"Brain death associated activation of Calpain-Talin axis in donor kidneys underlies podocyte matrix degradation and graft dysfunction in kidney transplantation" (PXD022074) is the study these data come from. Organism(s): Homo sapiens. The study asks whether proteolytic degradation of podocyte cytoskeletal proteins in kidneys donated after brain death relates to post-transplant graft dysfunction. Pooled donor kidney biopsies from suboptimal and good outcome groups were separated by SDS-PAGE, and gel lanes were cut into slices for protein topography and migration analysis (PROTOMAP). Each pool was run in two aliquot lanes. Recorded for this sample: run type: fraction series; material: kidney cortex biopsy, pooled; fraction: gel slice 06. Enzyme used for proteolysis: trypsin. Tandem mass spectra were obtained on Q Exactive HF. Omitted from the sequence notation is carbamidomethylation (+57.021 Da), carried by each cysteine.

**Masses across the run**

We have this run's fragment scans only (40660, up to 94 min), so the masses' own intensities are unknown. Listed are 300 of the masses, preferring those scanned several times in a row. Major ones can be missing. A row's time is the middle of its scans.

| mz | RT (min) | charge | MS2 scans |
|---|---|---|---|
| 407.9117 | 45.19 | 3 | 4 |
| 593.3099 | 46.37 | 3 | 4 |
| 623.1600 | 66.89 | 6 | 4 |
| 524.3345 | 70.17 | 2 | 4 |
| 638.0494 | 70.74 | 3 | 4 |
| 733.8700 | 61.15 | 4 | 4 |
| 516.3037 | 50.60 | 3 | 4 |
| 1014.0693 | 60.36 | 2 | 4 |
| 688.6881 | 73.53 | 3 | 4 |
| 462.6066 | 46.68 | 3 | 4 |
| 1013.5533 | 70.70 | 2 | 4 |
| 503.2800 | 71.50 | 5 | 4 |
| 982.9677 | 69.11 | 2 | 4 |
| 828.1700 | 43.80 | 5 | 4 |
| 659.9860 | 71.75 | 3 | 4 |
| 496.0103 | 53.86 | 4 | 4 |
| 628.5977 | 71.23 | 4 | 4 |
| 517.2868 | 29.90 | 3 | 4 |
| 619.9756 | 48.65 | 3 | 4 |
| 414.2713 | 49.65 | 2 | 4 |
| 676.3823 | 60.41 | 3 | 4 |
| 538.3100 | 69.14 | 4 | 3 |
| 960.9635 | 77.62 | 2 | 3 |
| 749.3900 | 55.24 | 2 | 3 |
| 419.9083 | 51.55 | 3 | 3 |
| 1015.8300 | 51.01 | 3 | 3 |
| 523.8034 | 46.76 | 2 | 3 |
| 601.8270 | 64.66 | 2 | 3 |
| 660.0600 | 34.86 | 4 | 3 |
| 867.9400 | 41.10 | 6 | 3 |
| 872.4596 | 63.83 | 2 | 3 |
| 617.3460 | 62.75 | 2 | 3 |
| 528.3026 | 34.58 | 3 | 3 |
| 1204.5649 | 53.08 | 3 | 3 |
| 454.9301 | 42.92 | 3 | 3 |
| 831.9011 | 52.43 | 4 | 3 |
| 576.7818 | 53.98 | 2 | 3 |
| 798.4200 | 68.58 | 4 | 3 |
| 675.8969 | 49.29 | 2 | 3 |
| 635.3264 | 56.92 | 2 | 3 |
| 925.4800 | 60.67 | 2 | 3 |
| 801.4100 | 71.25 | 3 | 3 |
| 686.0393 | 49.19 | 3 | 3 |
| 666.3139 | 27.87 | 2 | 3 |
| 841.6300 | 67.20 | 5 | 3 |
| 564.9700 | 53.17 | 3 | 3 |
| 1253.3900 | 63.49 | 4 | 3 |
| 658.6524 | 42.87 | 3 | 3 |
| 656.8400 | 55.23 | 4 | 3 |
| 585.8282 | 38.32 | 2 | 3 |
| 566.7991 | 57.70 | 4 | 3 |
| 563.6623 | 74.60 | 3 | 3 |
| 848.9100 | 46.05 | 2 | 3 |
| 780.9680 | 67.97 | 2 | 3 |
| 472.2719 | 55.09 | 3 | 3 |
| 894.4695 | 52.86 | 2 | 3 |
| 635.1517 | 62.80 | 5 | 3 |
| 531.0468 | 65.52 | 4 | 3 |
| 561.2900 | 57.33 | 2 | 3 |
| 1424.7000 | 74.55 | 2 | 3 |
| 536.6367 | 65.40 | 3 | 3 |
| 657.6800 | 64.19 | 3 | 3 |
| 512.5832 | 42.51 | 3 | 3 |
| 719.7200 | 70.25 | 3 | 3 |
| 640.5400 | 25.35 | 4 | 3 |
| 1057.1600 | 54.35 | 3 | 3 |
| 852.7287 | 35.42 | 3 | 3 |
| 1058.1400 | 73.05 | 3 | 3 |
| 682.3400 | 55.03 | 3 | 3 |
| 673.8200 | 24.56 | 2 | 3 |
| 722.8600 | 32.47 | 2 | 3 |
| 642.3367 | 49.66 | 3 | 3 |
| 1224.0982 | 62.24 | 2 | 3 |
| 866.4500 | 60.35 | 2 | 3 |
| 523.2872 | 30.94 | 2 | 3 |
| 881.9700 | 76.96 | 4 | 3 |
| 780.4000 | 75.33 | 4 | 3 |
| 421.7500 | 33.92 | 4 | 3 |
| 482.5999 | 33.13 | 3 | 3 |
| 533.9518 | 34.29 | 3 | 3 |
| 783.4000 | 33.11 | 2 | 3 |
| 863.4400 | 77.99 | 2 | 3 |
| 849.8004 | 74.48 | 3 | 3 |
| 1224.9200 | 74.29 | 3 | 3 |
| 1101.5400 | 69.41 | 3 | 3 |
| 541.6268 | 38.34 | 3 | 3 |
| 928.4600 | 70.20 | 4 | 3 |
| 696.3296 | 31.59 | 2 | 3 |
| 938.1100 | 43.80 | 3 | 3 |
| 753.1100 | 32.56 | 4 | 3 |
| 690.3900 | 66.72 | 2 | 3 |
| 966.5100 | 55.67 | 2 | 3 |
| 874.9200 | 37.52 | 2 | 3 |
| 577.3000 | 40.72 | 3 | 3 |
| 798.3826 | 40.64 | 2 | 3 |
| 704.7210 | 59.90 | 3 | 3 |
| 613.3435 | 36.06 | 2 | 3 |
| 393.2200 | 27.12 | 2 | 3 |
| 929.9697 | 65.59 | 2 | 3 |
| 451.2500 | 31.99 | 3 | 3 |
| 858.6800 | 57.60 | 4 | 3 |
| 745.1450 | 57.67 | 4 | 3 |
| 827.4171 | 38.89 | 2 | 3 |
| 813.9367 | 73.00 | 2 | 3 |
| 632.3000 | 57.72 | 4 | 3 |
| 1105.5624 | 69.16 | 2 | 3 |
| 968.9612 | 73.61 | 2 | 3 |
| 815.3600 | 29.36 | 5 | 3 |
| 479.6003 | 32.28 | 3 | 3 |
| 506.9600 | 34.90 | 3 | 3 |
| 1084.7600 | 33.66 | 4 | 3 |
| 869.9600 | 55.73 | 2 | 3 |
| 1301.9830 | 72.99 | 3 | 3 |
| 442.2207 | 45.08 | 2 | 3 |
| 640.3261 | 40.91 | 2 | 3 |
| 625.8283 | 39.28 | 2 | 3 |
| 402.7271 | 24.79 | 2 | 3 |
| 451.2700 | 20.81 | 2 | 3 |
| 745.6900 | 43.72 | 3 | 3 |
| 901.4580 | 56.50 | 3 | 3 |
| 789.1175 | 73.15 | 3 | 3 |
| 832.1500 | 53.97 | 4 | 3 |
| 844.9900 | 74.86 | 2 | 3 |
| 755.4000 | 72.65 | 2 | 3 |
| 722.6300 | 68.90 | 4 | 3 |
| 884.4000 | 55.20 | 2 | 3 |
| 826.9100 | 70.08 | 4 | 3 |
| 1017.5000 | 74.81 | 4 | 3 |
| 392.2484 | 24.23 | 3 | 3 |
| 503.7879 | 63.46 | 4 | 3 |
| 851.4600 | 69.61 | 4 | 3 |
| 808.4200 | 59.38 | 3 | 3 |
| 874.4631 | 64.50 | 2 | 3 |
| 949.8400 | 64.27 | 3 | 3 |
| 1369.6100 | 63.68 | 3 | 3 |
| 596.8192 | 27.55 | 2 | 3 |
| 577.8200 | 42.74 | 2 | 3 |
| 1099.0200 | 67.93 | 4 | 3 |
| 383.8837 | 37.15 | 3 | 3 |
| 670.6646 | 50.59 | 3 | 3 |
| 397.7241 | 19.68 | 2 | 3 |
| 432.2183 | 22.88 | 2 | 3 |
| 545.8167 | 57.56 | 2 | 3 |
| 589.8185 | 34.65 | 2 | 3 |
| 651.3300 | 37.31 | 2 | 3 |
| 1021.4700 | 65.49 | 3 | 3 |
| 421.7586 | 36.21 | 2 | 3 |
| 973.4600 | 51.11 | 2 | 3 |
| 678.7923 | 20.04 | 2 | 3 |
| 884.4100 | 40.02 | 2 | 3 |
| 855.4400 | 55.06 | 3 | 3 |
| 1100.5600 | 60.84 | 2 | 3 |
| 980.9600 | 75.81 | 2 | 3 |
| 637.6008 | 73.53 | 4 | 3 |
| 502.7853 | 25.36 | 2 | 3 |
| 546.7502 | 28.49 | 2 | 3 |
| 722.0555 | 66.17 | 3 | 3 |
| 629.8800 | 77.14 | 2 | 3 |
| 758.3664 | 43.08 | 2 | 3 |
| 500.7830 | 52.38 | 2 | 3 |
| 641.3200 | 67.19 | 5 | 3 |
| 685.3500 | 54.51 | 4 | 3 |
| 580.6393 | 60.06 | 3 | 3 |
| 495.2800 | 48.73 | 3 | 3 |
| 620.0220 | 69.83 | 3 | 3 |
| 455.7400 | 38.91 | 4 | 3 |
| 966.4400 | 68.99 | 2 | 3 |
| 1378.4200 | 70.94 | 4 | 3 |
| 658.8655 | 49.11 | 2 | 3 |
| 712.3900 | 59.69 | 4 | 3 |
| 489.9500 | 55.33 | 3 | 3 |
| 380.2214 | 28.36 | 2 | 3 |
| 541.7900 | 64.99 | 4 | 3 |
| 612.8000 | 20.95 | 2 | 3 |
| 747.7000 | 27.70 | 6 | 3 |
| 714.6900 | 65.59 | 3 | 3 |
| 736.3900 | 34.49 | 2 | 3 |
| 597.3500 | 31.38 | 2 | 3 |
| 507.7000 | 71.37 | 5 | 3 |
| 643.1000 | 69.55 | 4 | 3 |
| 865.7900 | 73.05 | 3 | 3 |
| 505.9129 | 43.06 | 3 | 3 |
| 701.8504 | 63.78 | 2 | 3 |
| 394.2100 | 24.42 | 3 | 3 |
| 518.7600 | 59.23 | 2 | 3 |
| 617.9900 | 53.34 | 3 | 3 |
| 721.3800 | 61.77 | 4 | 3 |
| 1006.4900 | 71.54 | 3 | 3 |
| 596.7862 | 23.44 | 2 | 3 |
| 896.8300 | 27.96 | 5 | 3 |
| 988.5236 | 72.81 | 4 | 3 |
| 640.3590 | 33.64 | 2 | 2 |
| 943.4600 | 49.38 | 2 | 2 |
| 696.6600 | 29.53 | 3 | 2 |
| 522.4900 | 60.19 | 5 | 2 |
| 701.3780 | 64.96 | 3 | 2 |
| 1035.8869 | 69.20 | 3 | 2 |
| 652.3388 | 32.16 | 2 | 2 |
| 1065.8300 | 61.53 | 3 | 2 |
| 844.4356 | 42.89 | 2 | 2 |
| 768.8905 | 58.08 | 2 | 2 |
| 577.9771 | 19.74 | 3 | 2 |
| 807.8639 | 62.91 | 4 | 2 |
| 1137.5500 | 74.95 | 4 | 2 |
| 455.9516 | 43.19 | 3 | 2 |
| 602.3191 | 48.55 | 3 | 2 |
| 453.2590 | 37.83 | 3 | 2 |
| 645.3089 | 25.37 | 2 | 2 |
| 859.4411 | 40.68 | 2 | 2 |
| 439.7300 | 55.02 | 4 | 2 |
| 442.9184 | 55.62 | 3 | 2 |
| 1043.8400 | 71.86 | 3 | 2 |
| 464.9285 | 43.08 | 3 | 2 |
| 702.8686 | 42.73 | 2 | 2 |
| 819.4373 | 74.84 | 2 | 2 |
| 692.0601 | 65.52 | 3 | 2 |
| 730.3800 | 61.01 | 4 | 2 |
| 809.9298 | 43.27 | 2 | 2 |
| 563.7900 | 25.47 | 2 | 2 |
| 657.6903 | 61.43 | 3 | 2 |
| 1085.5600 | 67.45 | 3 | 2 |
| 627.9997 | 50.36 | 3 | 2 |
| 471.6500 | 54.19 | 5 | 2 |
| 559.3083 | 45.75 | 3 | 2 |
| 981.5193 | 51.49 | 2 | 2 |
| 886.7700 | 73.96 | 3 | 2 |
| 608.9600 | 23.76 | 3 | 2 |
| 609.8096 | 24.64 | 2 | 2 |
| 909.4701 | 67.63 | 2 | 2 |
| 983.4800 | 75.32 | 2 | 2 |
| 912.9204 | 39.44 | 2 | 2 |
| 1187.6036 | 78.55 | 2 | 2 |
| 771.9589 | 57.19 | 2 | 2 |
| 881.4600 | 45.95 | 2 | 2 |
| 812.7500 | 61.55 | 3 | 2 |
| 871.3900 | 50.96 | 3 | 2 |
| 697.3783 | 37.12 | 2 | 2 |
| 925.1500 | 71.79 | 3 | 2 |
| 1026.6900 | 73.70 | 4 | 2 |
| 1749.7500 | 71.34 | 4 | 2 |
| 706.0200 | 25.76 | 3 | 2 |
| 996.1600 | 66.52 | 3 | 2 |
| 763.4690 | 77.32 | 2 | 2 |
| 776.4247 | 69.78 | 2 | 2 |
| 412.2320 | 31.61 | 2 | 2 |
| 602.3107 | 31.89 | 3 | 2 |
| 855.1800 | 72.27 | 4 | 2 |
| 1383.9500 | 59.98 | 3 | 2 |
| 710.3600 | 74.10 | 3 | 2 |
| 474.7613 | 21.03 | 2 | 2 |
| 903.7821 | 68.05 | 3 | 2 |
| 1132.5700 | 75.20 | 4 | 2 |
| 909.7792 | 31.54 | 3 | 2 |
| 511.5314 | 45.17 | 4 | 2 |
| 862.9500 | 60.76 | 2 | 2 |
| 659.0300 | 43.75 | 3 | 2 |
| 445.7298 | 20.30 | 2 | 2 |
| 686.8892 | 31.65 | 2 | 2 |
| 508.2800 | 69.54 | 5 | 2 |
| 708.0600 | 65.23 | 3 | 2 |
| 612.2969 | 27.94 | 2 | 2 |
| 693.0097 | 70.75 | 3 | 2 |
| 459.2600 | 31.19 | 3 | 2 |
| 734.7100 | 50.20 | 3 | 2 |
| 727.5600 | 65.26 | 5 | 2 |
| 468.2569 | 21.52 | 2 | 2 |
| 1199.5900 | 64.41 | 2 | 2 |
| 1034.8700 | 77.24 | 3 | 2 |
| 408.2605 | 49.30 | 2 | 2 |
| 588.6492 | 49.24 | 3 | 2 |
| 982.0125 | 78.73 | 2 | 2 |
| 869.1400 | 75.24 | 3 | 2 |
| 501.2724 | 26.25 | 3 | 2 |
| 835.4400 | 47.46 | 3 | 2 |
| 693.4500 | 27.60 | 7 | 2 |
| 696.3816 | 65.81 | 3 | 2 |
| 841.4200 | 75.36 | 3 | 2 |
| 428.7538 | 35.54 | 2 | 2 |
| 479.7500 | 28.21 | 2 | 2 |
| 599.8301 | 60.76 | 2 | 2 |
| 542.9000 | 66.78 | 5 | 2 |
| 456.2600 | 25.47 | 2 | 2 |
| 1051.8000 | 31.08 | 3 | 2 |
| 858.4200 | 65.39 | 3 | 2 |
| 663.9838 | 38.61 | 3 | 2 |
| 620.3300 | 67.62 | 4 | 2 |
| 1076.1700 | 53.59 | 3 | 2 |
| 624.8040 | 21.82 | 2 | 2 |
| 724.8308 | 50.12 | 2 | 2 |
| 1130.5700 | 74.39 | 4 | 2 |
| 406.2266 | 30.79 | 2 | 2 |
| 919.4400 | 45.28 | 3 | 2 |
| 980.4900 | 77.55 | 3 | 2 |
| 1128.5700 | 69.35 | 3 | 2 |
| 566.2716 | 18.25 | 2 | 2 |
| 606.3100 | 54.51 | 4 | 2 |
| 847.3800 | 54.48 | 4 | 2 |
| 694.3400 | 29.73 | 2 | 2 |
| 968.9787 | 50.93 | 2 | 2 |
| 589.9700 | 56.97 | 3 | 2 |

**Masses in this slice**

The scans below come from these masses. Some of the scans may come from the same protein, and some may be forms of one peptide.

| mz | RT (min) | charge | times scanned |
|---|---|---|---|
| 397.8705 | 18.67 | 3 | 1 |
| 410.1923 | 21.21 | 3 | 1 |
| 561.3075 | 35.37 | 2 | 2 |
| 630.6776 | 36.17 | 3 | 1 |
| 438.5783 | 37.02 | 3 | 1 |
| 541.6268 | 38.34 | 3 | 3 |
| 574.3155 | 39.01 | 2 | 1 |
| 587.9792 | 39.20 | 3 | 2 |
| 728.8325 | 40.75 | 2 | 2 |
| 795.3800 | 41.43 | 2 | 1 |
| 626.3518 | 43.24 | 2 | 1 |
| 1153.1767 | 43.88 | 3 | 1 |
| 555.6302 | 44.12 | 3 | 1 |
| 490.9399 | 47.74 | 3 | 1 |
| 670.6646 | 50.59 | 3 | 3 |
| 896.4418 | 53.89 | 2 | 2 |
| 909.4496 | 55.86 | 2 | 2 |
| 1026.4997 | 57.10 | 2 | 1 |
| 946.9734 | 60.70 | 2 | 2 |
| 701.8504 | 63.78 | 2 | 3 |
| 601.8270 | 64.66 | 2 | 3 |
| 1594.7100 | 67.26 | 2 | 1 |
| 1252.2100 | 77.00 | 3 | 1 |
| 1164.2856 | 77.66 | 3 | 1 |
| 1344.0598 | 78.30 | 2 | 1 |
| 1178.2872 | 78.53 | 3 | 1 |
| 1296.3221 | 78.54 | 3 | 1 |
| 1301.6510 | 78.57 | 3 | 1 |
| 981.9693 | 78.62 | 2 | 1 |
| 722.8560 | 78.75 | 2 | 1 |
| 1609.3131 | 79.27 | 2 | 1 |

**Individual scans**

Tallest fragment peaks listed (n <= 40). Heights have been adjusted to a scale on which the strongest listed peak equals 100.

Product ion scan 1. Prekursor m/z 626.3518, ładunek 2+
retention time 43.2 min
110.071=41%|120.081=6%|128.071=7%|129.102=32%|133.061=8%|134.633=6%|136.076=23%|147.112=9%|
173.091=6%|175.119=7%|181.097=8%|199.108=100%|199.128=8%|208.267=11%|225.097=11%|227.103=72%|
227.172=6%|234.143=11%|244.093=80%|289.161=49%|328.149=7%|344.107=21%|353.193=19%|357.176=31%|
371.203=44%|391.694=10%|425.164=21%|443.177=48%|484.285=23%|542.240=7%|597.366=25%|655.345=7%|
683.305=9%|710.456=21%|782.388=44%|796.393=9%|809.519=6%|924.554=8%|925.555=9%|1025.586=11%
Matched peaks: {"147.112": "y1 +K", "234.143": "y2 +S", "371.203": "y3 +H", "484.285": "y4 +I", "597.366": "y5 +I", "710.456": "y6 +I", "809.519": "y7 +V", "924.554": "y8 +D", "1025.586": "y9 +T", "227.103": "b2 +(+26)-EA", "328.149": "b3 +T", "443.177": "b4 +D", "542.240": "b5 +V", "129.102": "y1-H2O", "353.193": "y3-H2O", "425.164": "b4-H2O", "128.071": "a1", "199.108": "a2", "173.091": "internal AT", "225.097": "internal HS", "227.172": "internal II", "110.071": "imm H", "925.555": "y8 isotope"}
Peptide candidates:
1. (+26)-EATDVIIIHSK - 0.90
From: Aminopeptidase N (ANPEP, P15144)

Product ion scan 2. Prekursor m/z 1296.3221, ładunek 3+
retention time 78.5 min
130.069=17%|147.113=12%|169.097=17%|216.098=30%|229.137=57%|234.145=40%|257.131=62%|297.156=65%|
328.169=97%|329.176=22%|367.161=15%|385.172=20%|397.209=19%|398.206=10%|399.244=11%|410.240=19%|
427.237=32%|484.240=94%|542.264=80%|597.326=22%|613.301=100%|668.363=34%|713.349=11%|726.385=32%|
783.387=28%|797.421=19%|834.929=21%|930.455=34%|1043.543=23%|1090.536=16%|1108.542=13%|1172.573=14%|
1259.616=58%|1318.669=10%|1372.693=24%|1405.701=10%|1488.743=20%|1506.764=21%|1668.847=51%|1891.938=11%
Matched peaks: {"147.113": "y1 +K", "234.145": "y2 +S", "397.209": "y3 +Y", "484.240": "y4 +S", "597.326": "y5 +I", "668.363": "y6 +A", "783.387": "y7 +D", "930.455": "y8 +F", "1043.543": "y9 +L", "1172.573": "y10 +E", "1259.616": "y11 +S", "1372.693": "y12 +I", "1668.847": "y15 +PAQ", "834.929": "y15^2+", "257.131": "b2 +(+26)-VM", "328.169": "b3 +A", "427.237": "b4 +V", "542.264": "b5 +D", "613.301": "b6 +A", "726.385": "b7 +L", "797.421": "b8 +A", "1108.542": "b11 +SSH", "1318.669": "b13 +PL", "1405.701": "b14 +S", "1506.764": "b15 +T", "1090.536": "b11-H2O", "1488.743": "b15-H2O", "229.137": "a2", "399.244": "a4", "169.097": "internal PA", "216.098": "internal NT", "297.156": "internal PAQ", "385.172": "internal PASE", "398.206": "internal TPAQ", "410.240": "internal PAQI"}
Peptide candidates:
1. (+26)-VMAVDALASSHPLSTPASEINTPAQISELFDAISYSK - 0.90
From: Aminopeptidase N (ANPEP, P15144)

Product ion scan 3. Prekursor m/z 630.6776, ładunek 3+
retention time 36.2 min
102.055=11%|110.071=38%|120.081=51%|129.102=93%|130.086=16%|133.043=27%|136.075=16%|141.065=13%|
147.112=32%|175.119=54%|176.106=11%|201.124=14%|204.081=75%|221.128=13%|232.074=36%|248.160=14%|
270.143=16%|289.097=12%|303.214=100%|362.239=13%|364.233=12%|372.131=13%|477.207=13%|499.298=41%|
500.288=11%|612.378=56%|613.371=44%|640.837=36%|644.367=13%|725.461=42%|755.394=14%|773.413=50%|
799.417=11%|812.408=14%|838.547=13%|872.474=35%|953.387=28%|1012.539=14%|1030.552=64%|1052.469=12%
Matched peaks: {"147.112": "y1 +K", "362.239": "y3 +SK", "499.298": "y4 +H", "612.378": "y5 +I", "725.461": "y6 +I", "838.547": "y7 +I", "953.387": "b8", "477.207": "b8^2+", "1052.469": "b9 +V", "872.474": "b15^2+", "129.102": "y1-H2O", "130.086": "y1-NH3", "799.417": "b14-H2O^2+", "221.128": "a2", "364.233": "internal IIH", "102.055": "imm E", "110.071": "imm H", "120.081": "imm F", "133.043": "imm C(cam)"}
Peptide candidates:
1. FTCKEATDVIIIHSKK - 0.90
From: Aminopeptidase N (ANPEP, P15144)

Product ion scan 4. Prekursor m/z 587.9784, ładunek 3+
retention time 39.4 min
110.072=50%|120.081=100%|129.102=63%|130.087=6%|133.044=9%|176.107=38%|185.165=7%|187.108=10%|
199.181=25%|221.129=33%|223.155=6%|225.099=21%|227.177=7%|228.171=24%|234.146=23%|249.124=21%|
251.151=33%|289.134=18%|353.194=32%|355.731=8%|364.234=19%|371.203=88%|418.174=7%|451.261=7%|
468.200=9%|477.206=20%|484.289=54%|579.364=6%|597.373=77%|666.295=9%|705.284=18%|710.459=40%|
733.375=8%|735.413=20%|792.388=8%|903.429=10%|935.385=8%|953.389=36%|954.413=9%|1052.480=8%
Compared with scan 3, the neutral mass is about 128.10 Da lighter. Recurring here: scan 3's b8, b8^2+ and b9. Moved by the same mass: scan 3's y3 to 234.146 (y2 here), y4 to 371.203 (y3 here), y5 to 484.289 (y4 here), y6 to 597.373 (y5 here), y7 to 710.459 (y6 here).
Matched peaks: {"234.146": "y2 +SK", "371.203": "y3 +H", "484.289": "y4 +I", "597.373": "y5 +I", "710.459": "y6 +I", "355.731": "y6^2+", "249.124": "b2 +FT", "666.295": "b5 +CKE", "953.389": "b8 +ATD", "477.206": "b8^2+", "1052.480": "b9 +V", "129.102": "y1-H2O", "130.087": "y1-NH3", "353.194": "y3-H2O", "579.364": "y5-H2O", "935.385": "b8-H2O", "468.200": "b8-H2O^2+", "221.129": "a2", "199.181": "internal II-CO", "223.155": "internal IH-CO", "225.099": "internal HS", "227.177": "internal II", "251.151": "internal IH", "289.134": "internal CK", "364.234": "internal IIH", "418.174": "internal CKE", "110.072": "imm H", "120.081": "imm F", "133.044": "imm C(cam)"}
Peptide candidates:
1. FTCKEATDVIIIHSK - 0.99
From: Aminopeptidase N (ANPEP, P15144)

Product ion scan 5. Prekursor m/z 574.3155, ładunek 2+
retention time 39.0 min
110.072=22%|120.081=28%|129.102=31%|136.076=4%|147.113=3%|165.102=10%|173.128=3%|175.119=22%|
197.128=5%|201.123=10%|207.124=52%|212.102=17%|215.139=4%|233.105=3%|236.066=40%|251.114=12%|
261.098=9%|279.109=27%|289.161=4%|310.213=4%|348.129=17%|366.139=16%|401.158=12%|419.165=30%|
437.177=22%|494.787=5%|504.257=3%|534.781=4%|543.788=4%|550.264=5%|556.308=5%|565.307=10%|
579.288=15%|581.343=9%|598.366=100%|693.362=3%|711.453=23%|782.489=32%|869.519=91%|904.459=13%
Matched peaks: {"175.119": "y1 +R", "289.161": "y2 +N", "598.366": "y5 +PVI", "711.453": "y6 +I", "782.489": "y7 +A", "869.519": "y8 +S", "279.109": "b2 +(+26)-DH", "366.139": "b3 +S", "437.177": "b4 +A", "550.264": "b5 +I", "581.343": "y5-NH3", "494.787": "y9-H2O^2+", "261.098": "b2-H2O", "348.129": "b3-H2O", "419.165": "b4-H2O", "251.114": "a2", "565.307": "p-H2O^2+", "197.128": "internal PV", "310.213": "internal IPV", "110.072": "imm H"}
Peptide candidates:
1. (+26)-DHSAIPVINR - 0.85
From: Aminopeptidase N (ANPEP, P15144)

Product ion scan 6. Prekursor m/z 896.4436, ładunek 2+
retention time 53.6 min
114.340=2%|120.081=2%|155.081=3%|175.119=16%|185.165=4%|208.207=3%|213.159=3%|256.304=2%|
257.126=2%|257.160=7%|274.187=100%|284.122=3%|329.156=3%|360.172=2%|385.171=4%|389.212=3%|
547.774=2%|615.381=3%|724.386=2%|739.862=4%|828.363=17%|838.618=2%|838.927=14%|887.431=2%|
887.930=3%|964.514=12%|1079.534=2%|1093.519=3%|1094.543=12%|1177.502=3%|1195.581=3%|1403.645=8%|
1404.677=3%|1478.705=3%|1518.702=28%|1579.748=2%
Matched peaks: {"175.119": "y1 +R", "274.187": "y2 +V", "389.212": "y3 +D", "615.381": "y5 +LI", "964.514": "y7 +YW", "1079.534": "y8 +D", "838.927": "y13^2+", "329.156": "b3 +DGR", "828.363": "b7", "1177.502": "b9 +YW", "1403.645": "b11 +LI", "1518.702": "b12 +D", "257.160": "y2-NH3", "887.431": "p-H2O^2+", "887.930": "p-NH3^2+", "257.126": "internal QQ"}
Peptide candidates:
1. DGRQQQDYWLIDVR - 0.99
From: Aminopeptidase N (ANPEP, P15144)

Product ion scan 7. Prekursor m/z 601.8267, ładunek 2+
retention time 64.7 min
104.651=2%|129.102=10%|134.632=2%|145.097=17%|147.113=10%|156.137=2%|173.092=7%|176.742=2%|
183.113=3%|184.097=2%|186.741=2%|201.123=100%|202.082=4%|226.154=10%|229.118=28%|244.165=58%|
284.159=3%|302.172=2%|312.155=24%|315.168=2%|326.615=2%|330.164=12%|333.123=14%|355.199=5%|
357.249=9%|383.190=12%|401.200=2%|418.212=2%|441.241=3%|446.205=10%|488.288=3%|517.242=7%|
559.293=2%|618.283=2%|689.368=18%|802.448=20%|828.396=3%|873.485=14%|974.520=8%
Matched peaks: {"147.113": "y1 +K", "244.165": "y2 +P", "357.249": "y3 +L", "488.288": "y4 +M", "689.368": "y6 +SN", "802.448": "y7 +L", "873.485": "y8 +A", "974.520": "y9 +T", "229.118": "b2 +DL", "330.164": "b3 +T", "401.200": "b4 +A", "129.102": "y1-H2O", "226.154": "y2-H2O", "312.155": "b3-H2O", "383.190": "b4-H2O", "828.396": "b8-H2O", "201.123": "a2", "302.172": "a3", "145.097": "internal TA-CO", "173.092": "internal TA", "202.082": "internal SN", "315.168": "internal LSN", "333.123": "internal SNM", "446.205": "internal LSNM"}
Peptide candidates:
1. DLTALSNMLPK - 0.99
From: Aminopeptidase N (ANPEP, P15144)

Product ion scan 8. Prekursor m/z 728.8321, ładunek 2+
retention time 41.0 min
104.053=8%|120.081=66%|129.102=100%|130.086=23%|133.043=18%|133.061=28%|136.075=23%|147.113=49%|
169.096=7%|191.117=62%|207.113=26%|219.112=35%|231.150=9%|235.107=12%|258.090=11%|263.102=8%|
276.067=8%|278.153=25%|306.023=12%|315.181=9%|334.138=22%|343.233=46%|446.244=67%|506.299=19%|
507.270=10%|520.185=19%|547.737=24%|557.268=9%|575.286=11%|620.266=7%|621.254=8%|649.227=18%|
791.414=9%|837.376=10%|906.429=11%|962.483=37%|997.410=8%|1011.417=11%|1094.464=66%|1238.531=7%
Matched peaks: {"147.113": "y1 +K", "278.153": "y2 +M", "446.244": "y4 +PA", "575.286": "y5 +E", "837.376": "y7 +FD", "997.410": "y8 +C", "1094.464": "y9 +P", "547.737": "y9^2+", "1011.417": "b8", "129.102": "y1-H2O", "130.086": "y1-NH3", "520.185": "internal PCFD", "649.227": "internal PCFDE", "104.053": "imm M", "120.081": "imm F", "133.043": "imm C(cam)"}
Peptide candidates:
1. KSFPCFDEPAMK - 0.99
From: Aminopeptidase N (ANPEP, P15144)

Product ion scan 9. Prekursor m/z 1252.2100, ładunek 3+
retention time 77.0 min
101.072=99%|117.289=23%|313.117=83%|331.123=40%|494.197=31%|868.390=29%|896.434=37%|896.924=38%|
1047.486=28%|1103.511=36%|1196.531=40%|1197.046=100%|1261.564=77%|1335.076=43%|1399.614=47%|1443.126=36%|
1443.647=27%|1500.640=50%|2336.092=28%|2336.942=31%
Matched peaks: {"896.924": "y15^2+", "2336.092": "y20", "1197.046": "y21^2+ +G", "1261.564": "y22^2+ +E", "1399.614": "y24^2+ +EF", "1443.126": "y25^2+ +S", "1500.640": "y26^2+ +D", "331.123": "b3 +DSQ", "494.197": "b4 +Y", "1335.076": "b23^2+", "313.117": "b3-H2O", "101.072": "imm Q"}
Peptide candidates:
1. DSQYEMDSEFEGELADDLAGFYRSEYMEGN(deam)VR selected as M+1 - 0.90
From: Aminopeptidase N (ANPEP, P15144)

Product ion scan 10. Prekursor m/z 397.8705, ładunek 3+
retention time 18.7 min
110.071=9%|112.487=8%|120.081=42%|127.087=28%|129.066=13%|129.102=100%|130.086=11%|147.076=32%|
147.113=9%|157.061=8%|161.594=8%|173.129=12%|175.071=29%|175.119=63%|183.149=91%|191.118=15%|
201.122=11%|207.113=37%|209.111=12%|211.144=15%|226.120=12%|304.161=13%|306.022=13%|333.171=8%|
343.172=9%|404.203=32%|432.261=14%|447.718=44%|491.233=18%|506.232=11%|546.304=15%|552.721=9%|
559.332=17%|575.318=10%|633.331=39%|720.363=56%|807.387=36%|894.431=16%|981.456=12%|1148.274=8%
Matched peaks: {"175.119": "y1 +R", "304.161": "y2 +E", "432.261": "y3 +K", "546.304": "y4 +N", "633.331": "y5 +S", "720.363": "y6 +S", "807.387": "y7 +S", "404.203": "y7^2+", "894.431": "y8 +S", "447.718": "y8^2+", "981.456": "y9 +S", "491.233": "y9^2+", "211.144": "b2 +PL", "183.149": "a2", "147.076": "internal SS-CO", "157.061": "internal SS-H2O", "173.129": "internal LS-CO", "175.071": "internal SS", "201.122": "internal LS"}
Peptide candidates:
1. PLSSSSSNKER - 0.99
From: Aminopeptidase N (ANPEP, P15144)

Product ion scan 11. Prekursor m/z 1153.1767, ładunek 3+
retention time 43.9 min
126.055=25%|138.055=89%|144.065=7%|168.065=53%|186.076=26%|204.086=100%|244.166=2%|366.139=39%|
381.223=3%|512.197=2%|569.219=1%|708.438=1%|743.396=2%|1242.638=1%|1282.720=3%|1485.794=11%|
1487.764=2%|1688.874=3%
Matched peaks: {"244.166": "y2 +PK", "381.223": "y3 +H", "708.438": "y6 +TLI", "138.055": "HexNAc fragment", "144.065": "HexNAc fragment", "168.065": "HexNAc-2H2O", "186.076": "HexNAc-H2O", "204.086": "HexNAc", "366.139": "HexHexNAc", "512.197": "HexHexNAcFuc", "743.396": "Y1^2+", "1282.720": "Y0", "1485.794": "Y1", "1688.874": "Y2"}
Peptide candidates:
1. AEFN(HexNAc6Hex5Fuc1)ITLIHPK - 0.90
From: Aminopeptidase N (ANPEP, P15144)

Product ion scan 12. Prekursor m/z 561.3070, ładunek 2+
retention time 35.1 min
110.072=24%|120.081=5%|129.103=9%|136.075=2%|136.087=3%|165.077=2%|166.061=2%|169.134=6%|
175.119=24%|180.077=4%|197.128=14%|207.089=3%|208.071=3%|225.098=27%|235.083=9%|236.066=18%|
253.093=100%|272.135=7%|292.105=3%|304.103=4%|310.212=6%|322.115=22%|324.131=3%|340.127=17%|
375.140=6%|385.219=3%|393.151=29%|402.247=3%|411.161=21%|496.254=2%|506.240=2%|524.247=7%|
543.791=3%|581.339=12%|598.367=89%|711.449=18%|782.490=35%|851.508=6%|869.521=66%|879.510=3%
Compared with scan 5, this peptide measures about 26.02 Da lighter. Recurring here: that scan's y1, y5, y6, y7 and y8. Shifted by that mass: that scan's b2 to 253.093, b3 to 340.127, b4 to 411.161, b5 to 524.247.
Matched peaks: {"175.119": "y1 +R", "402.247": "y3 +IN", "598.367": "y5 +PV", "711.449": "y6 +I", "782.490": "y7 +A", "869.521": "y8 +S", "253.093": "b2 +DH", "340.127": "b3 +S", "411.161": "b4 +A", "524.247": "b5 +I", "272.135": "y2-NH3", "385.219": "y3-NH3", "581.339": "y5-NH3", "851.508": "y8-H2O", "235.083": "b2-H2O", "322.115": "b3-H2O", "393.151": "b4-H2O", "506.240": "b5-H2O", "225.098": "a2", "496.254": "a5", "169.134": "internal PV-CO", "197.128": "internal PV", "310.212": "internal IPV", "110.072": "imm H"}
Peptide candidates:
1. DHSAIPVINR - 0.99
From: Aminopeptidase N (ANPEP, P15144)

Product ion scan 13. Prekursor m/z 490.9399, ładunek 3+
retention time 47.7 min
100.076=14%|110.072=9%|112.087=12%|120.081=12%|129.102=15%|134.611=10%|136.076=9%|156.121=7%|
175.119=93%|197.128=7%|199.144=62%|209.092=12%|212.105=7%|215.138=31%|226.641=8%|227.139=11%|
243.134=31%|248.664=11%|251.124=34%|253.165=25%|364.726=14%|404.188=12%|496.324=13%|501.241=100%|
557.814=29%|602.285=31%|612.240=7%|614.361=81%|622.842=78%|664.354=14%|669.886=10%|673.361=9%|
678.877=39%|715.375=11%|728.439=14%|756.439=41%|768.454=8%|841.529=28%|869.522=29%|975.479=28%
Matched peaks: {"175.119": "y1 +R", "404.188": "y3 +ND", "501.241": "y4 +P", "251.124": "y4^2+", "602.285": "y5 +T", "715.375": "y6 +L", "975.479": "y8 +PY", "622.842": "y10^2+ +LR", "673.361": "y11^2+ +T", "227.139": "b2 +(+26)-VT", "496.324": "b4 +LR", "248.664": "b4^2+", "756.439": "b6 +PY", "869.522": "b7 +L", "664.354": "y11-H2O^2+", "199.144": "a2", "728.439": "a6", "841.529": "a7", "197.128": "internal TL-H2O", "215.138": "internal TL", "112.087": "imm R-NH3", "136.076": "imm Y"}
Peptide candidates:
1. (+26)-VTLRPYLTPNDR - 0.85
From: Aminopeptidase N (ANPEP, P15144)

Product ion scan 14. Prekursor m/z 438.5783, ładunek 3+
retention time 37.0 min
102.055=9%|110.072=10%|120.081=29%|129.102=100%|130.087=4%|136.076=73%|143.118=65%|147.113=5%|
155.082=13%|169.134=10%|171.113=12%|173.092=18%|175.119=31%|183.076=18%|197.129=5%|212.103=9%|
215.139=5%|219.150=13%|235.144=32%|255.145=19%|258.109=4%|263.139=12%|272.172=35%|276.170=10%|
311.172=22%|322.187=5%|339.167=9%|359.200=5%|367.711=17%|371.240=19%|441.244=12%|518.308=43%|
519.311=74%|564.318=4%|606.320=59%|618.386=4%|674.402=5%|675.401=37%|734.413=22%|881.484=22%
Matched peaks: {"175.119": "y1 +R", "606.320": "y6", "734.413": "y7 +K", "367.711": "y7^2+", "881.484": "y8 +F", "441.244": "y8^2+", "171.113": "b2 +GL", "359.200": "y7-NH3^2+", "143.118": "a2", "120.081": "imm F", "136.076": "imm Y"}
Peptide candidates:
1. GLYVFKGSSTVR - 0.90
From: Aminopeptidase N (ANPEP, P15144)

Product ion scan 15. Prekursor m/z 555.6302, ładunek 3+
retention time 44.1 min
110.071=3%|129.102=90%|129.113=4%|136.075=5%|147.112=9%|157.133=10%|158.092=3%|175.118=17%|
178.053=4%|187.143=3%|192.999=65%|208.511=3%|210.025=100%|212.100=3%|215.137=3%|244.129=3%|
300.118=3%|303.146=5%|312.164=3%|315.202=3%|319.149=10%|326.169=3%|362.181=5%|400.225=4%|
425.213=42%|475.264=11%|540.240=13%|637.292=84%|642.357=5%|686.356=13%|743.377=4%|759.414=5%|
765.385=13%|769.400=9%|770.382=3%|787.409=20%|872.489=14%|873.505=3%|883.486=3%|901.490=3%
Matched peaks: {"175.118": "y1 +R", "425.213": "y3 +SY", "540.240": "y4 +D", "637.292": "y5 +P", "319.149": "y5^2+", "765.385": "y6 +K", "362.181": "b2 +(ac)-YR", "475.264": "b3 +L", "686.356": "b5 +PN", "787.409": "b6 +T", "158.092": "y1-NH3", "769.400": "b6-H2O", "770.382": "b6-NH3", "759.414": "a6", "187.143": "internal TL-CO", "212.100": "internal PN", "215.137": "internal TL", "300.118": "internal PDS", "129.113": "imm R", "136.075": "imm Y"}
Peptide candidates:
1. (ac)-YRLPNTLKPDSYR - 0.85
From: Aminopeptidase N (ANPEP, P15144)

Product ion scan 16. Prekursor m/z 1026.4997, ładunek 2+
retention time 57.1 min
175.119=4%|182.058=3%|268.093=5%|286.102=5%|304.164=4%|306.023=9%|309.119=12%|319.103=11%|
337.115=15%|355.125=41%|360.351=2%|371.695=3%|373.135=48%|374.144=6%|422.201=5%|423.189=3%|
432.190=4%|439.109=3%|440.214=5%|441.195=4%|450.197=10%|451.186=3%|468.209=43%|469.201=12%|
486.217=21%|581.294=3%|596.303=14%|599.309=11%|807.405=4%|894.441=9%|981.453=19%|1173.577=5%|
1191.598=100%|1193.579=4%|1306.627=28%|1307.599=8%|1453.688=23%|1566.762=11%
Against scan 10, the neutral mass is about 860.40 Da heavier. Shared peaks include that scan's y1, y2, y7, y8 and y9.
Matched peaks: {"175.119": "y1 +R", "304.164": "y2 +E", "807.405": "y7", "894.441": "y8 +S", "981.453": "y9 +S", "1191.598": "y11 +PL", "596.303": "y11^2+", "1306.627": "y12 +D", "1453.688": "y13 +F", "1566.762": "y14 +L", "286.102": "b2 +(ac)-EN", "373.135": "b3 +S", "486.217": "b4 +L", "599.309": "b5 +L", "1173.577": "y11-H2O", "268.093": "b2-H2O", "355.125": "b3-H2O", "468.209": "b4-H2O", "469.201": "b4-NH3", "581.294": "b5-H2O"}
Peptide candidates:
1. (ac)-ENSLLFDPLSSSSSNKER - 0.90
From: Aminopeptidase N (ANPEP, P15144)

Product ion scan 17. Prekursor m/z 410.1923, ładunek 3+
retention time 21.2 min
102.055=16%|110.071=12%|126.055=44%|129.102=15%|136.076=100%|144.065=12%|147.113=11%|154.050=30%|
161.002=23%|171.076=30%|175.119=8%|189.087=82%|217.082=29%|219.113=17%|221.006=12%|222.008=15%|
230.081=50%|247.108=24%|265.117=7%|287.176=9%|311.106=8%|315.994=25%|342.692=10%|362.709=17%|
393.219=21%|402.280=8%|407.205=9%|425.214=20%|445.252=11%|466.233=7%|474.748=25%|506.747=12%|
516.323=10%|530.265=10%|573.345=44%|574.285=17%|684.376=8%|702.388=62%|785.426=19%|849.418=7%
Matched peaks: {"147.113": "y1 +K", "402.280": "y3 +VR", "516.323": "y4 +N", "573.345": "y5 +G", "287.176": "y5^2+", "702.388": "y6 +E", "849.418": "y7 +M(ox)", "425.214": "y7^2+", "506.747": "y8^2+ +Y", "217.082": "b2 +SE", "129.102": "y1-H2O", "684.376": "y6-H2O", "342.692": "y6-H2O^2+", "785.426": "y7-CH4SO", "393.219": "y7-CH4SO^2+", "474.748": "y8-CH4SO^2+", "189.087": "a2", "311.106": "internal YM(ox)", "102.055": "imm E", "136.076": "imm Y"}
Peptide candidates:
1. SEYM(ox)EGNVRK - 0.99
From: Aminopeptidase N (ANPEP, P15144)

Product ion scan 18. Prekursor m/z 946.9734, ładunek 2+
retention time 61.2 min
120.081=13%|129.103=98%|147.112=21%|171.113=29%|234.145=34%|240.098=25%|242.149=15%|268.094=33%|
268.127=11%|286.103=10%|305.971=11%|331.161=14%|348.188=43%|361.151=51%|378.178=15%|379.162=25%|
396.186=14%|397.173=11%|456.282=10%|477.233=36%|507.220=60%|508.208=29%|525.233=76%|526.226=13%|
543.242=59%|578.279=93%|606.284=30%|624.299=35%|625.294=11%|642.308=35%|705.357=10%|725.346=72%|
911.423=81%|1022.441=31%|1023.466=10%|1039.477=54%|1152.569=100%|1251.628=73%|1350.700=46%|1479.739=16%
Matched peaks: {"147.112": "y1 +K", "234.145": "y2 +S", "348.188": "y3 +N", "477.233": "y4 +E", "578.279": "y5 +T", "725.346": "y6 +F", "911.423": "y7 +W", "1039.477": "y8 +Q", "1152.569": "y9 +L", "1251.628": "y10 +V", "1350.700": "y11 +V", "1479.739": "y12 +E", "286.103": "b2 +(ac)-EN", "543.242": "b4 +KE", "642.308": "b5 +V", "129.103": "y1-H2O", "331.161": "y3-NH3", "1022.441": "y8-NH3", "268.094": "b2-H2O", "396.186": "b3-H2O", "397.173": "b3-NH3", "525.233": "b4-H2O", "624.299": "b5-H2O", "242.149": "internal LQ", "456.282": "internal KEVV", "120.081": "imm F"}
Peptide candidates:
1. (ac)-ENKEVVLQWFTENSK - 0.70
From: Aminopeptidase N (ANPEP, P15144), if the peptide is right

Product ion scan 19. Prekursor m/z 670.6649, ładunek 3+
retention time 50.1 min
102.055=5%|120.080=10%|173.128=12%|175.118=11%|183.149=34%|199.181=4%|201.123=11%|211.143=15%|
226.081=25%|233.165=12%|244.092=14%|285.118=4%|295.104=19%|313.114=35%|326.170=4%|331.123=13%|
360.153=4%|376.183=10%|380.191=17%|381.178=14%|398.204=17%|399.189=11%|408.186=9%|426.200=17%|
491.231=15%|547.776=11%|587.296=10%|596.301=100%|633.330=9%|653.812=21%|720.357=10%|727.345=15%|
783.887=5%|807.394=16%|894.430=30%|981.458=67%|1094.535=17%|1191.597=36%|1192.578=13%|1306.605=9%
Against scan 16, this peptide measures about 42.01 Da lighter. Recurring here: that scan's y1, y7, y8, y9, y11, y11^2+ and y12. Shifted by that mass: that scan's b2 to 244.092, b3 to 331.123.
Matched peaks: {"175.118": "y1 +R", "633.330": "y5", "720.357": "y6 +S", "807.394": "y7 +S", "894.430": "y8 +S", "981.458": "y9 +S", "491.231": "y9^2+", "1094.535": "y10 +L", "547.776": "y10^2+", "1191.597": "y11 +P", "596.301": "y11^2+", "1306.605": "y12 +D", "653.812": "y12^2+", "727.345": "y13^2+ +F", "783.887": "y14^2+ +L", "244.092": "b2 +EN", "331.123": "b3 +S", "587.296": "y11-H2O^2+", "226.081": "b2-H2O", "313.114": "b3-H2O", "426.200": "b4-H2O", "102.055": "a1", "173.128": "internal SL-CO", "183.149": "internal PL-CO", "201.123": "internal SL", "211.143": "internal PL", "326.170": "internal DPL", "360.153": "internal FDP", "376.183": "internal LFD", "120.080": "imm F"}
Peptide candidates:
1. ENSLLFDPLSSSSSNKER - 0.99
From: Aminopeptidase N (ANPEP, P15144)

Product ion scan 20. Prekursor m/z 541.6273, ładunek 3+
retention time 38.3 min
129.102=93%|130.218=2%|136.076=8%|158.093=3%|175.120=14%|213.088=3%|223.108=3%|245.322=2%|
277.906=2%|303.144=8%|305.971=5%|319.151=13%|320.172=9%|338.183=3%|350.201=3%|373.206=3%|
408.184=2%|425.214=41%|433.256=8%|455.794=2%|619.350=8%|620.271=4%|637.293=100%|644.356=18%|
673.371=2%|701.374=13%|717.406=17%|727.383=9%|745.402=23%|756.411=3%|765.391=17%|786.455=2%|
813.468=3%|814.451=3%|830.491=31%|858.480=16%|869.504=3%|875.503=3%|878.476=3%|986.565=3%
Compared with scan 15, the neutral mass is about 42.01 Da lighter. Recurring here: that scan's y1, y3, y5, y5^2+ and y6. Shifted by that mass: that scan's b2 to 320.172, b3 to 433.256, b5 to 644.356, b6 to 745.402.
Matched peaks: {"175.120": "y1 +R", "338.183": "y2 +Y", "425.214": "y3 +S", "637.293": "y5 +PD", "319.151": "y5^2+", "765.391": "y6 +K", "878.476": "y7 +L", "320.172": "b2 +YR", "433.256": "b3 +L", "644.356": "b5 +PN", "745.402": "b6 +T", "373.206": "b6^2+", "858.480": "b7 +L", "158.093": "y1-NH3", "408.184": "y3-NH3", "620.271": "y5-NH3", "303.144": "b2-NH3", "727.383": "b6-H2O", "717.406": "a6", "830.491": "a7", "213.088": "internal PD", "136.076": "imm Y"}
Peptide candidates:
1. YRLPNTLKPDSYR - 0.99
From: Aminopeptidase N (ANPEP, P15144)

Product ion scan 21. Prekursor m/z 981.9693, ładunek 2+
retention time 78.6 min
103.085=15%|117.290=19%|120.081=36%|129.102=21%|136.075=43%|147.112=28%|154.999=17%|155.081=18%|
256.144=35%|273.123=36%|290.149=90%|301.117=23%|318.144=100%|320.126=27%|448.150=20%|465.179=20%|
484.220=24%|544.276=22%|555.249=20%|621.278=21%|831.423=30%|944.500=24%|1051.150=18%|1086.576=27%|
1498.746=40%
Matched peaks: {"147.112": "y1 +K", "544.276": "y4 +SYF", "831.423": "y7 +SSL", "944.500": "y8 +L", "1086.576": "y10 +AA", "1498.746": "y13 +PWE", "155.081": "b1 +(+26)-Q", "318.144": "b2 +Y", "465.179": "b3 +M(ox)", "129.102": "y1-H2O", "301.117": "b2-NH3", "448.150": "b3-NH3", "290.149": "a2", "484.220": "internal PWEA", "120.081": "imm F", "136.075": "imm Y"}
Peptide candidates:
1. (+26)-QYM(ox)PWEAALSSLSYFK - 0.85
From: Aminopeptidase N (ANPEP, P15144)

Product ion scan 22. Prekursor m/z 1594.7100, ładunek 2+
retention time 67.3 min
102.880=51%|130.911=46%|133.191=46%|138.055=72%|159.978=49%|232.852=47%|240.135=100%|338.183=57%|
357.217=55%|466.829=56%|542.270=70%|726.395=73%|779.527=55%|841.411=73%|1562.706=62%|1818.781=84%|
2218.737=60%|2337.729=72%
Matched peaks: {"338.183": "y2 +YR", "542.270": "y4 +GF", "726.395": "y6 +LA", "841.411": "y7 +D", "357.217": "b4", "240.135": "b3-H2O"}
Peptide candidates:
1. GSLVKDSQYEM(ox)DSEFEGELADDLAGFYR selected as M+1 - 0.60
From: Aminopeptidase N (ANPEP, P15144), if the peptide is right

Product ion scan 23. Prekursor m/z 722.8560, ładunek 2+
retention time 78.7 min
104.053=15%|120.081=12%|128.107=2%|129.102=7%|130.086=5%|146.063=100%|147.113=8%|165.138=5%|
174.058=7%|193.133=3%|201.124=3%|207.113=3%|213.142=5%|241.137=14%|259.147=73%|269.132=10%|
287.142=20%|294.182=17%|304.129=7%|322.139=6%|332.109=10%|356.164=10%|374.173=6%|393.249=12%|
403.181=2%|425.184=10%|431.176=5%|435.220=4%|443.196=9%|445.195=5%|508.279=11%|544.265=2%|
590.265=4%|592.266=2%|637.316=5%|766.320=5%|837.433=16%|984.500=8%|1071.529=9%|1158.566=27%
Matched peaks: {"147.113": "y1 +K", "294.182": "y2 +F", "393.249": "y3 +V", "508.279": "y4 +D", "637.316": "y5 +E", "837.433": "y7 +LS", "984.500": "y8 +F", "1071.529": "y9 +S", "1158.566": "y10 +S", "174.058": "b1 +(+26)-M(ox)", "287.142": "b2 +L", "374.173": "b3 +S", "129.102": "y1-H2O", "130.086": "y1-NH3", "269.132": "b2-H2O", "356.164": "b3-H2O", "443.196": "b4-H2O", "590.265": "b5-H2O", "146.063": "a1", "259.147": "a2", "201.124": "internal LS", "304.129": "internal SSF-H2O", "322.139": "internal SSF", "332.109": "internal SED", "431.176": "internal SEDV", "435.220": "internal LSSF", "445.195": "internal LSED", "104.053": "imm M", "120.081": "imm F"}
Peptide candidates:
1. (+26)-M(ox)LSSFLSEDVFK - 0.90
From: Aminopeptidase N (ANPEP, P15144)

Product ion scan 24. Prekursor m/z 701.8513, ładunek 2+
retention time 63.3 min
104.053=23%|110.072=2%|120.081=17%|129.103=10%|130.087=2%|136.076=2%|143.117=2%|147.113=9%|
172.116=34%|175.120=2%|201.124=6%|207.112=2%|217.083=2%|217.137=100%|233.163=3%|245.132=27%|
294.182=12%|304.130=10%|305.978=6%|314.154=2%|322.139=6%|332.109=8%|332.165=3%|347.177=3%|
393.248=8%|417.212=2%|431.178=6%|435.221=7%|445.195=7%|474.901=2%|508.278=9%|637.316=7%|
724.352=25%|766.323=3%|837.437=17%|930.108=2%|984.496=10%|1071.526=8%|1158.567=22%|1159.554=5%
Relative to scan 23, the neutral mass is about 42.01 Da lighter. The peaks in common include that scan's y2, y3, y4, y5, y7, y8, y9 and y10. Moved by the same mass: scan 23's b2 to 245.132, b3 to 332.165.
Matched peaks: {"147.113": "y1 +K", "294.182": "y2 +F", "393.248": "y3 +V", "508.278": "y4 +D", "637.316": "y5 +E", "724.352": "y6 +S", "837.437": "y7 +L", "984.496": "y8 +F", "1071.526": "y9 +S", "1158.567": "y10 +S", "245.132": "b2 +ML", "332.165": "b3 +S", "129.103": "y1-H2O", "130.087": "y1-NH3", "314.154": "b3-H2O", "217.137": "a2", "201.124": "internal LS", "217.083": "internal SE", "304.130": "internal SSF-H2O", "322.139": "internal SSF", "332.109": "internal SED", "431.178": "internal SEDV", "435.221": "internal LSSF", "445.195": "internal LSED", "104.053": "imm M", "120.081": "imm F"}
Peptide candidates:
1. MLSSFLSEDVFK - 0.99
From: Aminopeptidase N (ANPEP, P15144)

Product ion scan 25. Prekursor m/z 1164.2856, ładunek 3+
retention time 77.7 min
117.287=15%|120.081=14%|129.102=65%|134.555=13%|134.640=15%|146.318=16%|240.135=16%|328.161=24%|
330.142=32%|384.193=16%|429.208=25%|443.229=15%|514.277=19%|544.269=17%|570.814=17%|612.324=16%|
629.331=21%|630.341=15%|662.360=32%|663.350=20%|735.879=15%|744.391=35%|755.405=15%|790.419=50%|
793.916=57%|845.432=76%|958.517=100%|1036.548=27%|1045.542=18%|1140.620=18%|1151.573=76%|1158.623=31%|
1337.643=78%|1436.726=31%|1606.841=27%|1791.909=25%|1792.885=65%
Matched peaks: {"662.360": "y5", "790.419": "y6 +Q", "1036.548": "y8 +FV", "1151.573": "y9 +D", "1337.643": "y10 +W", "1436.726": "y11 +V", "1606.841": "y13 +GL", "1791.909": "y15 +GQ", "443.229": "b4", "544.269": "b5 +T", "845.432": "b8 +STI", "958.517": "b9 +I", "1045.542": "b10 +S", "1158.623": "b11 +I", "630.341": "b12^2+ +T", "744.391": "b14^2+ +NN", "793.916": "b15^2+ +V", "129.102": "y1-H2O", "240.135": "b2-NH3", "120.081": "b2-H2O^2+", "514.277": "b10-H2O^2+", "1140.620": "b11-H2O", "570.814": "b11-H2O^2+", "735.879": "b14-NH3^2+", "328.161": "internal NNV", "330.142": "internal TNN", "429.208": "internal TNNV"}
Peptide candidates:
1. KQDATSTIISITNNVIGQGLVWDFVQSNWKK - 0.99
From: Aminopeptidase N (ANPEP, P15144)

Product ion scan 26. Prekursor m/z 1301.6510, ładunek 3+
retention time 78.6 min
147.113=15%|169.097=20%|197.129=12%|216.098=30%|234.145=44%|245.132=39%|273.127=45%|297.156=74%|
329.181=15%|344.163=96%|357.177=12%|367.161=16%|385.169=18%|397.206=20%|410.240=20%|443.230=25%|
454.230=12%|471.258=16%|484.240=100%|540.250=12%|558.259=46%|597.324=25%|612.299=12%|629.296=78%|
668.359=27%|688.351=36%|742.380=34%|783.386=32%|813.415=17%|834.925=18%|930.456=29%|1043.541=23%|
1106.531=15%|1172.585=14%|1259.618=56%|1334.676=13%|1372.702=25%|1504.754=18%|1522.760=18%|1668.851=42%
Relative to scan 2, this peptide measures about 15.99 Da heavier. Shared peaks include scan 2's y7, y8, y9, y10, y11, y12, y15 and y15^2+. Shifted by that mass: scan 2's b3 to 344.163, b4 to 443.230, b5 to 558.259, b6 to 629.296, b7 to 742.380.
Matched peaks: {"147.113": "y1 +K", "234.145": "y2 +S", "397.206": "y3 +Y", "484.240": "y4 +S", "597.324": "y5 +I", "668.359": "y6 +A", "783.386": "y7 +D", "930.456": "y8 +F", "1043.541": "y9 +L", "1172.585": "y10 +E", "1259.618": "y11 +S", "1372.702": "y12 +I", "1668.851": "y15 +PAQ", "834.925": "y15^2+", "273.127": "b2 +(ac)-VM", "344.163": "b3 +A", "443.230": "b4 +V", "558.259": "b5 +D", "629.296": "b6 +A", "742.380": "b7 +L", "813.415": "b8 +A", "1334.676": "b13", "1522.760": "b15 +ST", "540.250": "b5-H2O", "1106.531": "b11-H2O", "1504.754": "b15-H2O", "245.132": "a2", "169.097": "internal PA", "216.098": "internal NT", "297.156": "internal PAQ", "329.181": "internal INT", "357.177": "internal EIN", "385.169": "internal PASE", "410.240": "internal PAQI", "612.299": "internal PASEIN"}
Peptide candidates:
1. (ac)-VMAVDALASSHPLSTPASEINTPAQISELFDAISYSK - 0.90
From: Aminopeptidase N (ANPEP, P15144)

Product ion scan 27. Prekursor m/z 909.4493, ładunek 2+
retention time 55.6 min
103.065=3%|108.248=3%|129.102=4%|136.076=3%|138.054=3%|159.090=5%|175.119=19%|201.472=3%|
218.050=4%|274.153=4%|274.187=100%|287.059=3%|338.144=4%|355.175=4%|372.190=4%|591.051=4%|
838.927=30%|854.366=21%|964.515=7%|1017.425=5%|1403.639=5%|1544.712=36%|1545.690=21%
Matched peaks: {"175.119": "y1 +R", "274.187": "y2 +V", "964.515": "y7", "838.927": "y13^2+", "355.175": "b3 +(+26)-DGR", "854.366": "b7", "1017.425": "b8 +Y", "1544.712": "b12", "372.190": "y3-NH3", "338.144": "b3-NH3", "136.076": "imm Y", "159.090": "imm W"}
Peptide candidates:
1. (+26)-DGRQQQDYWLIDVR - 0.40
From: Aminopeptidase N (ANPEP, P15144), if the peptide is right

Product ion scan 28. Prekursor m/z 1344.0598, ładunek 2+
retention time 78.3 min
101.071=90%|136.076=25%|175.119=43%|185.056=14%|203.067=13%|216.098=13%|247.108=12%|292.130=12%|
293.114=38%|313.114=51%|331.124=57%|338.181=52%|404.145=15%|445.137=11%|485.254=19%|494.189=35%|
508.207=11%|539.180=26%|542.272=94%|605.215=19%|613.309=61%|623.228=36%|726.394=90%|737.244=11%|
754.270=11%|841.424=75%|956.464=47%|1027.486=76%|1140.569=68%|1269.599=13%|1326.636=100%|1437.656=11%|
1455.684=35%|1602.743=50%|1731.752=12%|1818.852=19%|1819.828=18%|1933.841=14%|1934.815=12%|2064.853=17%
Matched peaks: {"175.119": "y1 +R", "338.181": "y2 +Y", "485.254": "y3 +F", "542.272": "y4 +G", "613.309": "y5 +A", "726.394": "y6 +L", "841.424": "y7 +D", "956.464": "y8 +D", "1027.486": "y9 +A", "1140.569": "y10 +L", "1269.599": "y11 +E", "1326.636": "y12 +G", "1455.684": "y13 +E", "1602.743": "y14 +F", "1818.852": "y16 +SE", "1933.841": "y17 +D", "2064.853": "y18 +M", "203.067": "b2 +DS", "331.124": "b3 +Q", "494.189": "b4 +Y", "623.228": "b5 +E", "754.270": "b6 +M", "1437.656": "y13-H2O", "185.056": "b2-H2O", "313.114": "b3-H2O", "605.215": "b5-H2O", "737.244": "b6-NH3", "216.098": "internal SQ", "292.130": "internal QY", "293.114": "internal YE", "508.207": "internal SQYE", "539.180": "internal YEMD", "101.071": "imm Q", "136.076": "imm Y"}
Peptide candidates:
1. DSQYEMDSEFEGELADDLAGFYR - 0.99
From: Aminopeptidase N (ANPEP, P15144)

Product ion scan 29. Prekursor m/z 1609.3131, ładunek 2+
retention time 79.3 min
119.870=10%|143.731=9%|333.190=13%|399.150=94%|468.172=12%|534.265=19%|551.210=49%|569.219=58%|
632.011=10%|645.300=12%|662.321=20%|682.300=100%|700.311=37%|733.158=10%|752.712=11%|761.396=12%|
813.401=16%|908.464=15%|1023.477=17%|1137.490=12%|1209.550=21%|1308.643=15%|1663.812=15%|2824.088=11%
Matched peaks: {"333.190": "y2 +WK", "534.265": "y4 +SN", "662.321": "y5 +Q", "761.396": "y6 +V", "908.464": "y7 +F", "1023.477": "y8 +D", "1209.550": "y9 +W", "1308.643": "y10 +V", "1663.812": "y14", "399.150": "b4", "700.311": "b7 +STI", "813.401": "b8 +I", "645.300": "y5-NH3", "468.172": "b5-H2O", "569.219": "b6-H2O", "682.300": "b7-H2O"}
Peptide candidates:
1. (pyro)-QDATSTIISITNNVIGQGLVWDFVQSNWK - 0.90
From: Aminopeptidase N (ANPEP, P15144)

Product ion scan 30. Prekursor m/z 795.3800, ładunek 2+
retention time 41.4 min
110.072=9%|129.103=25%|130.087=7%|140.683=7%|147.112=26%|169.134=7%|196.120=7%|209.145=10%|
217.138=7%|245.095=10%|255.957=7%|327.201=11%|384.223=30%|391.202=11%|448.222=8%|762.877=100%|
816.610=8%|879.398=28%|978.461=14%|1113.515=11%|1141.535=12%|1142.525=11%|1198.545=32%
Matched peaks: {"147.112": "y1 +K", "391.202": "y3 +PM(ox)", "448.222": "y4 +G", "879.398": "b7", "978.461": "b8 +V", "1141.535": "b9 +Y", "1198.545": "b10 +G", "129.103": "y1-H2O", "130.087": "y1-NH3", "327.201": "y3-CH4SO", "384.223": "y4-CH4SO", "217.138": "a2", "762.877": "p-CH4SO^2+"}
Peptide candidates:
1. LMFDRSEVYGPM(ox)K selected as M+1 - 0.65
2. LMFDRSEVYGP(ox)MK selected as M+1 - 0.25
The doubt is over which residue is modified.
From: Aminopeptidase N (ANPEP, P15144)

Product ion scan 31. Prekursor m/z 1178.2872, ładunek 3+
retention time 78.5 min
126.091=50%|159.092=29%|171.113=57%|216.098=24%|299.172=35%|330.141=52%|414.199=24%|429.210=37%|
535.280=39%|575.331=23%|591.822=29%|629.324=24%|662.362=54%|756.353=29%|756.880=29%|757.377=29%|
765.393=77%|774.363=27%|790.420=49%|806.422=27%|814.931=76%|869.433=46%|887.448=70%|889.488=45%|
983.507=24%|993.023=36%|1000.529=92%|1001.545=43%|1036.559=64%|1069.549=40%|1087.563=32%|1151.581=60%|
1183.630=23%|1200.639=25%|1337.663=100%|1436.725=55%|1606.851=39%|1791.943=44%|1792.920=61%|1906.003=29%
Compared with scan 25, the neutral mass is about 42.00 Da heavier. The peaks in common include scan 25's y5, y6, y8, y9, y10, y11 and y13. Moved by the same mass, divided by the ion's charge: that scan's b8 to 887.448, b9 to 1000.529, b10 to 1087.563, b11 to 1200.639, b14^2+ to 765.393.
Matched peaks: {"575.331": "y4", "662.362": "y5 +S", "790.420": "y6 +Q", "889.488": "y7 +V", "1036.559": "y8 +F", "1151.581": "y9 +D", "1337.663": "y10 +W", "1436.725": "y11 +V", "1606.851": "y13 +GL", "171.113": "b1 +(ac)-K", "299.172": "b2 +Q", "414.199": "b3 +D", "774.363": "b7", "887.448": "b8 +I", "1000.529": "b9 +I", "1087.563": "b10 +S", "1200.639": "b11 +I", "765.393": "b14^2+ +TNN", "814.931": "b15^2+ +V", "756.353": "b7-H2O", "869.433": "b8-H2O", "983.507": "b9-NH3", "1069.549": "b10-H2O", "535.280": "b10-H2O^2+", "1183.630": "b11-NH3", "591.822": "b11-H2O^2+", "756.880": "b14-NH3^2+", "806.422": "b15-NH3^2+", "216.098": "internal TN", "330.141": "internal TNN", "429.210": "internal TNNV", "159.092": "imm W", "757.377": "b14-NH3^2+ isotope"}
Peptide candidates:
1. (ac)-KQDATSTIISITNNVIGQGLVWDFVQSNWKK - 0.90
From: Aminopeptidase N (ANPEP, P15144)

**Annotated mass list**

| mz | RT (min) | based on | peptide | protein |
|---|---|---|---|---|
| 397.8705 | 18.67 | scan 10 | PLSSSSSNKER | ANPEP |
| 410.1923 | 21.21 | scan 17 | SEYM(ox)EGNVRK | ANPEP |
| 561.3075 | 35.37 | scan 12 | DHSAIPVINR | ANPEP |
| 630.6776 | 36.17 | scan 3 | FTCKEATDVIIIHSKK | ANPEP |
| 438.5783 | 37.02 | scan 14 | GLYVFKGSSTVR | ANPEP |
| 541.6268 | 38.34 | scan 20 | YRLPNTLKPDSYR | ANPEP |
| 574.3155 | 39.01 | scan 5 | (+26)-DHSAIPVINR | ANPEP |
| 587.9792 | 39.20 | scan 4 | FTCKEATDVIIIHSK | ANPEP |
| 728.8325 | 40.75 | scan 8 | KSFPCFDEPAMK | ANPEP |
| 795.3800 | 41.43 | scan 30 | LMFDRSEVYGPM(ox)K selected as M+1 (site uncertain) | ANPEP |
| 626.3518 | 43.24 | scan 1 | (+26)-EATDVIIIHSK | ANPEP |
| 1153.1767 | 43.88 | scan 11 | AEFN(HexNAc6Hex5Fuc1)ITLIHPK | ANPEP |
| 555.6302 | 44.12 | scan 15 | (ac)-YRLPNTLKPDSYR | ANPEP |
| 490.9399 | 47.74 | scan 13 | (+26)-VTLRPYLTPNDR | ANPEP |
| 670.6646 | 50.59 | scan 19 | ENSLLFDPLSSSSSNKER | ANPEP |
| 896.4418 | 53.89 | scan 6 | DGRQQQDYWLIDVR | ANPEP |
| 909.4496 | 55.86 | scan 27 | (+26)-DGRQQQDYWLIDVR (only a guess) | ANPEP, if the peptide is right |
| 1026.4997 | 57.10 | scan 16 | (ac)-ENSLLFDPLSSSSSNKER | ANPEP |
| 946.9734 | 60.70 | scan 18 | (ac)-ENKEVVLQWFTENSK (uncertain) | ANPEP, if the peptide is right |
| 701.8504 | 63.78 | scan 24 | MLSSFLSEDVFK | ANPEP |
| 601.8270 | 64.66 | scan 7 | DLTALSNMLPK | ANPEP |
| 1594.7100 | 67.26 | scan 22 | GSLVKDSQYEM(ox)DSEFEGELADDLAGFYR selected as M+1 (uncertain) | ANPEP, if the peptide is right |
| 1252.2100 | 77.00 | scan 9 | DSQYEMDSEFEGELADDLAGFYRSEYMEGN(deam)VR selected as M+1 | ANPEP |
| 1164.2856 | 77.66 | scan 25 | KQDATSTIISITNNVIGQGLVWDFVQSNWKK | ANPEP |
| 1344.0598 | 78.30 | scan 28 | DSQYEMDSEFEGELADDLAGFYR | ANPEP |
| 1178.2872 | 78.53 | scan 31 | (ac)-KQDATSTIISITNNVIGQGLVWDFVQSNWKK | ANPEP |
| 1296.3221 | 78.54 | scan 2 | (+26)-VMAVDALASSHPLSTPASEINTPAQISELFDAISYSK | ANPEP |
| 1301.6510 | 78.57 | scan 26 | (ac)-VMAVDALASSHPLSTPASEINTPAQISELFDAISYSK | ANPEP |
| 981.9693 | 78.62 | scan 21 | (+26)-QYM(ox)PWEAALSSLSYFK | ANPEP |
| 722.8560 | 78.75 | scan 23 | (+26)-M(ox)LSSFLSEDVFK | ANPEP |
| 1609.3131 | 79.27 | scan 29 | (pyro)-QDATSTIISITNNVIGQGLVWDFVQSNWK | ANPEP |

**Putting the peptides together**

- Scans 1, 2, 3, 4, 5, 6, 7, 8, 9, 10, 11, 12, 13, 14, 15, 16, 17, 19, 20, 21, 23, 24, 25, 26, 28, 29, 30 and 31: 22 peptides of Aminopeptidase N (ANPEP, P15144). These scans cover residues 74-126, 173-205, 219-252, 364-381, 443-479, 486-497, 593-606, 649-658, 691-719 and 856-886 of its 967 residues. Scans 18, 22 and 27 may belong here too.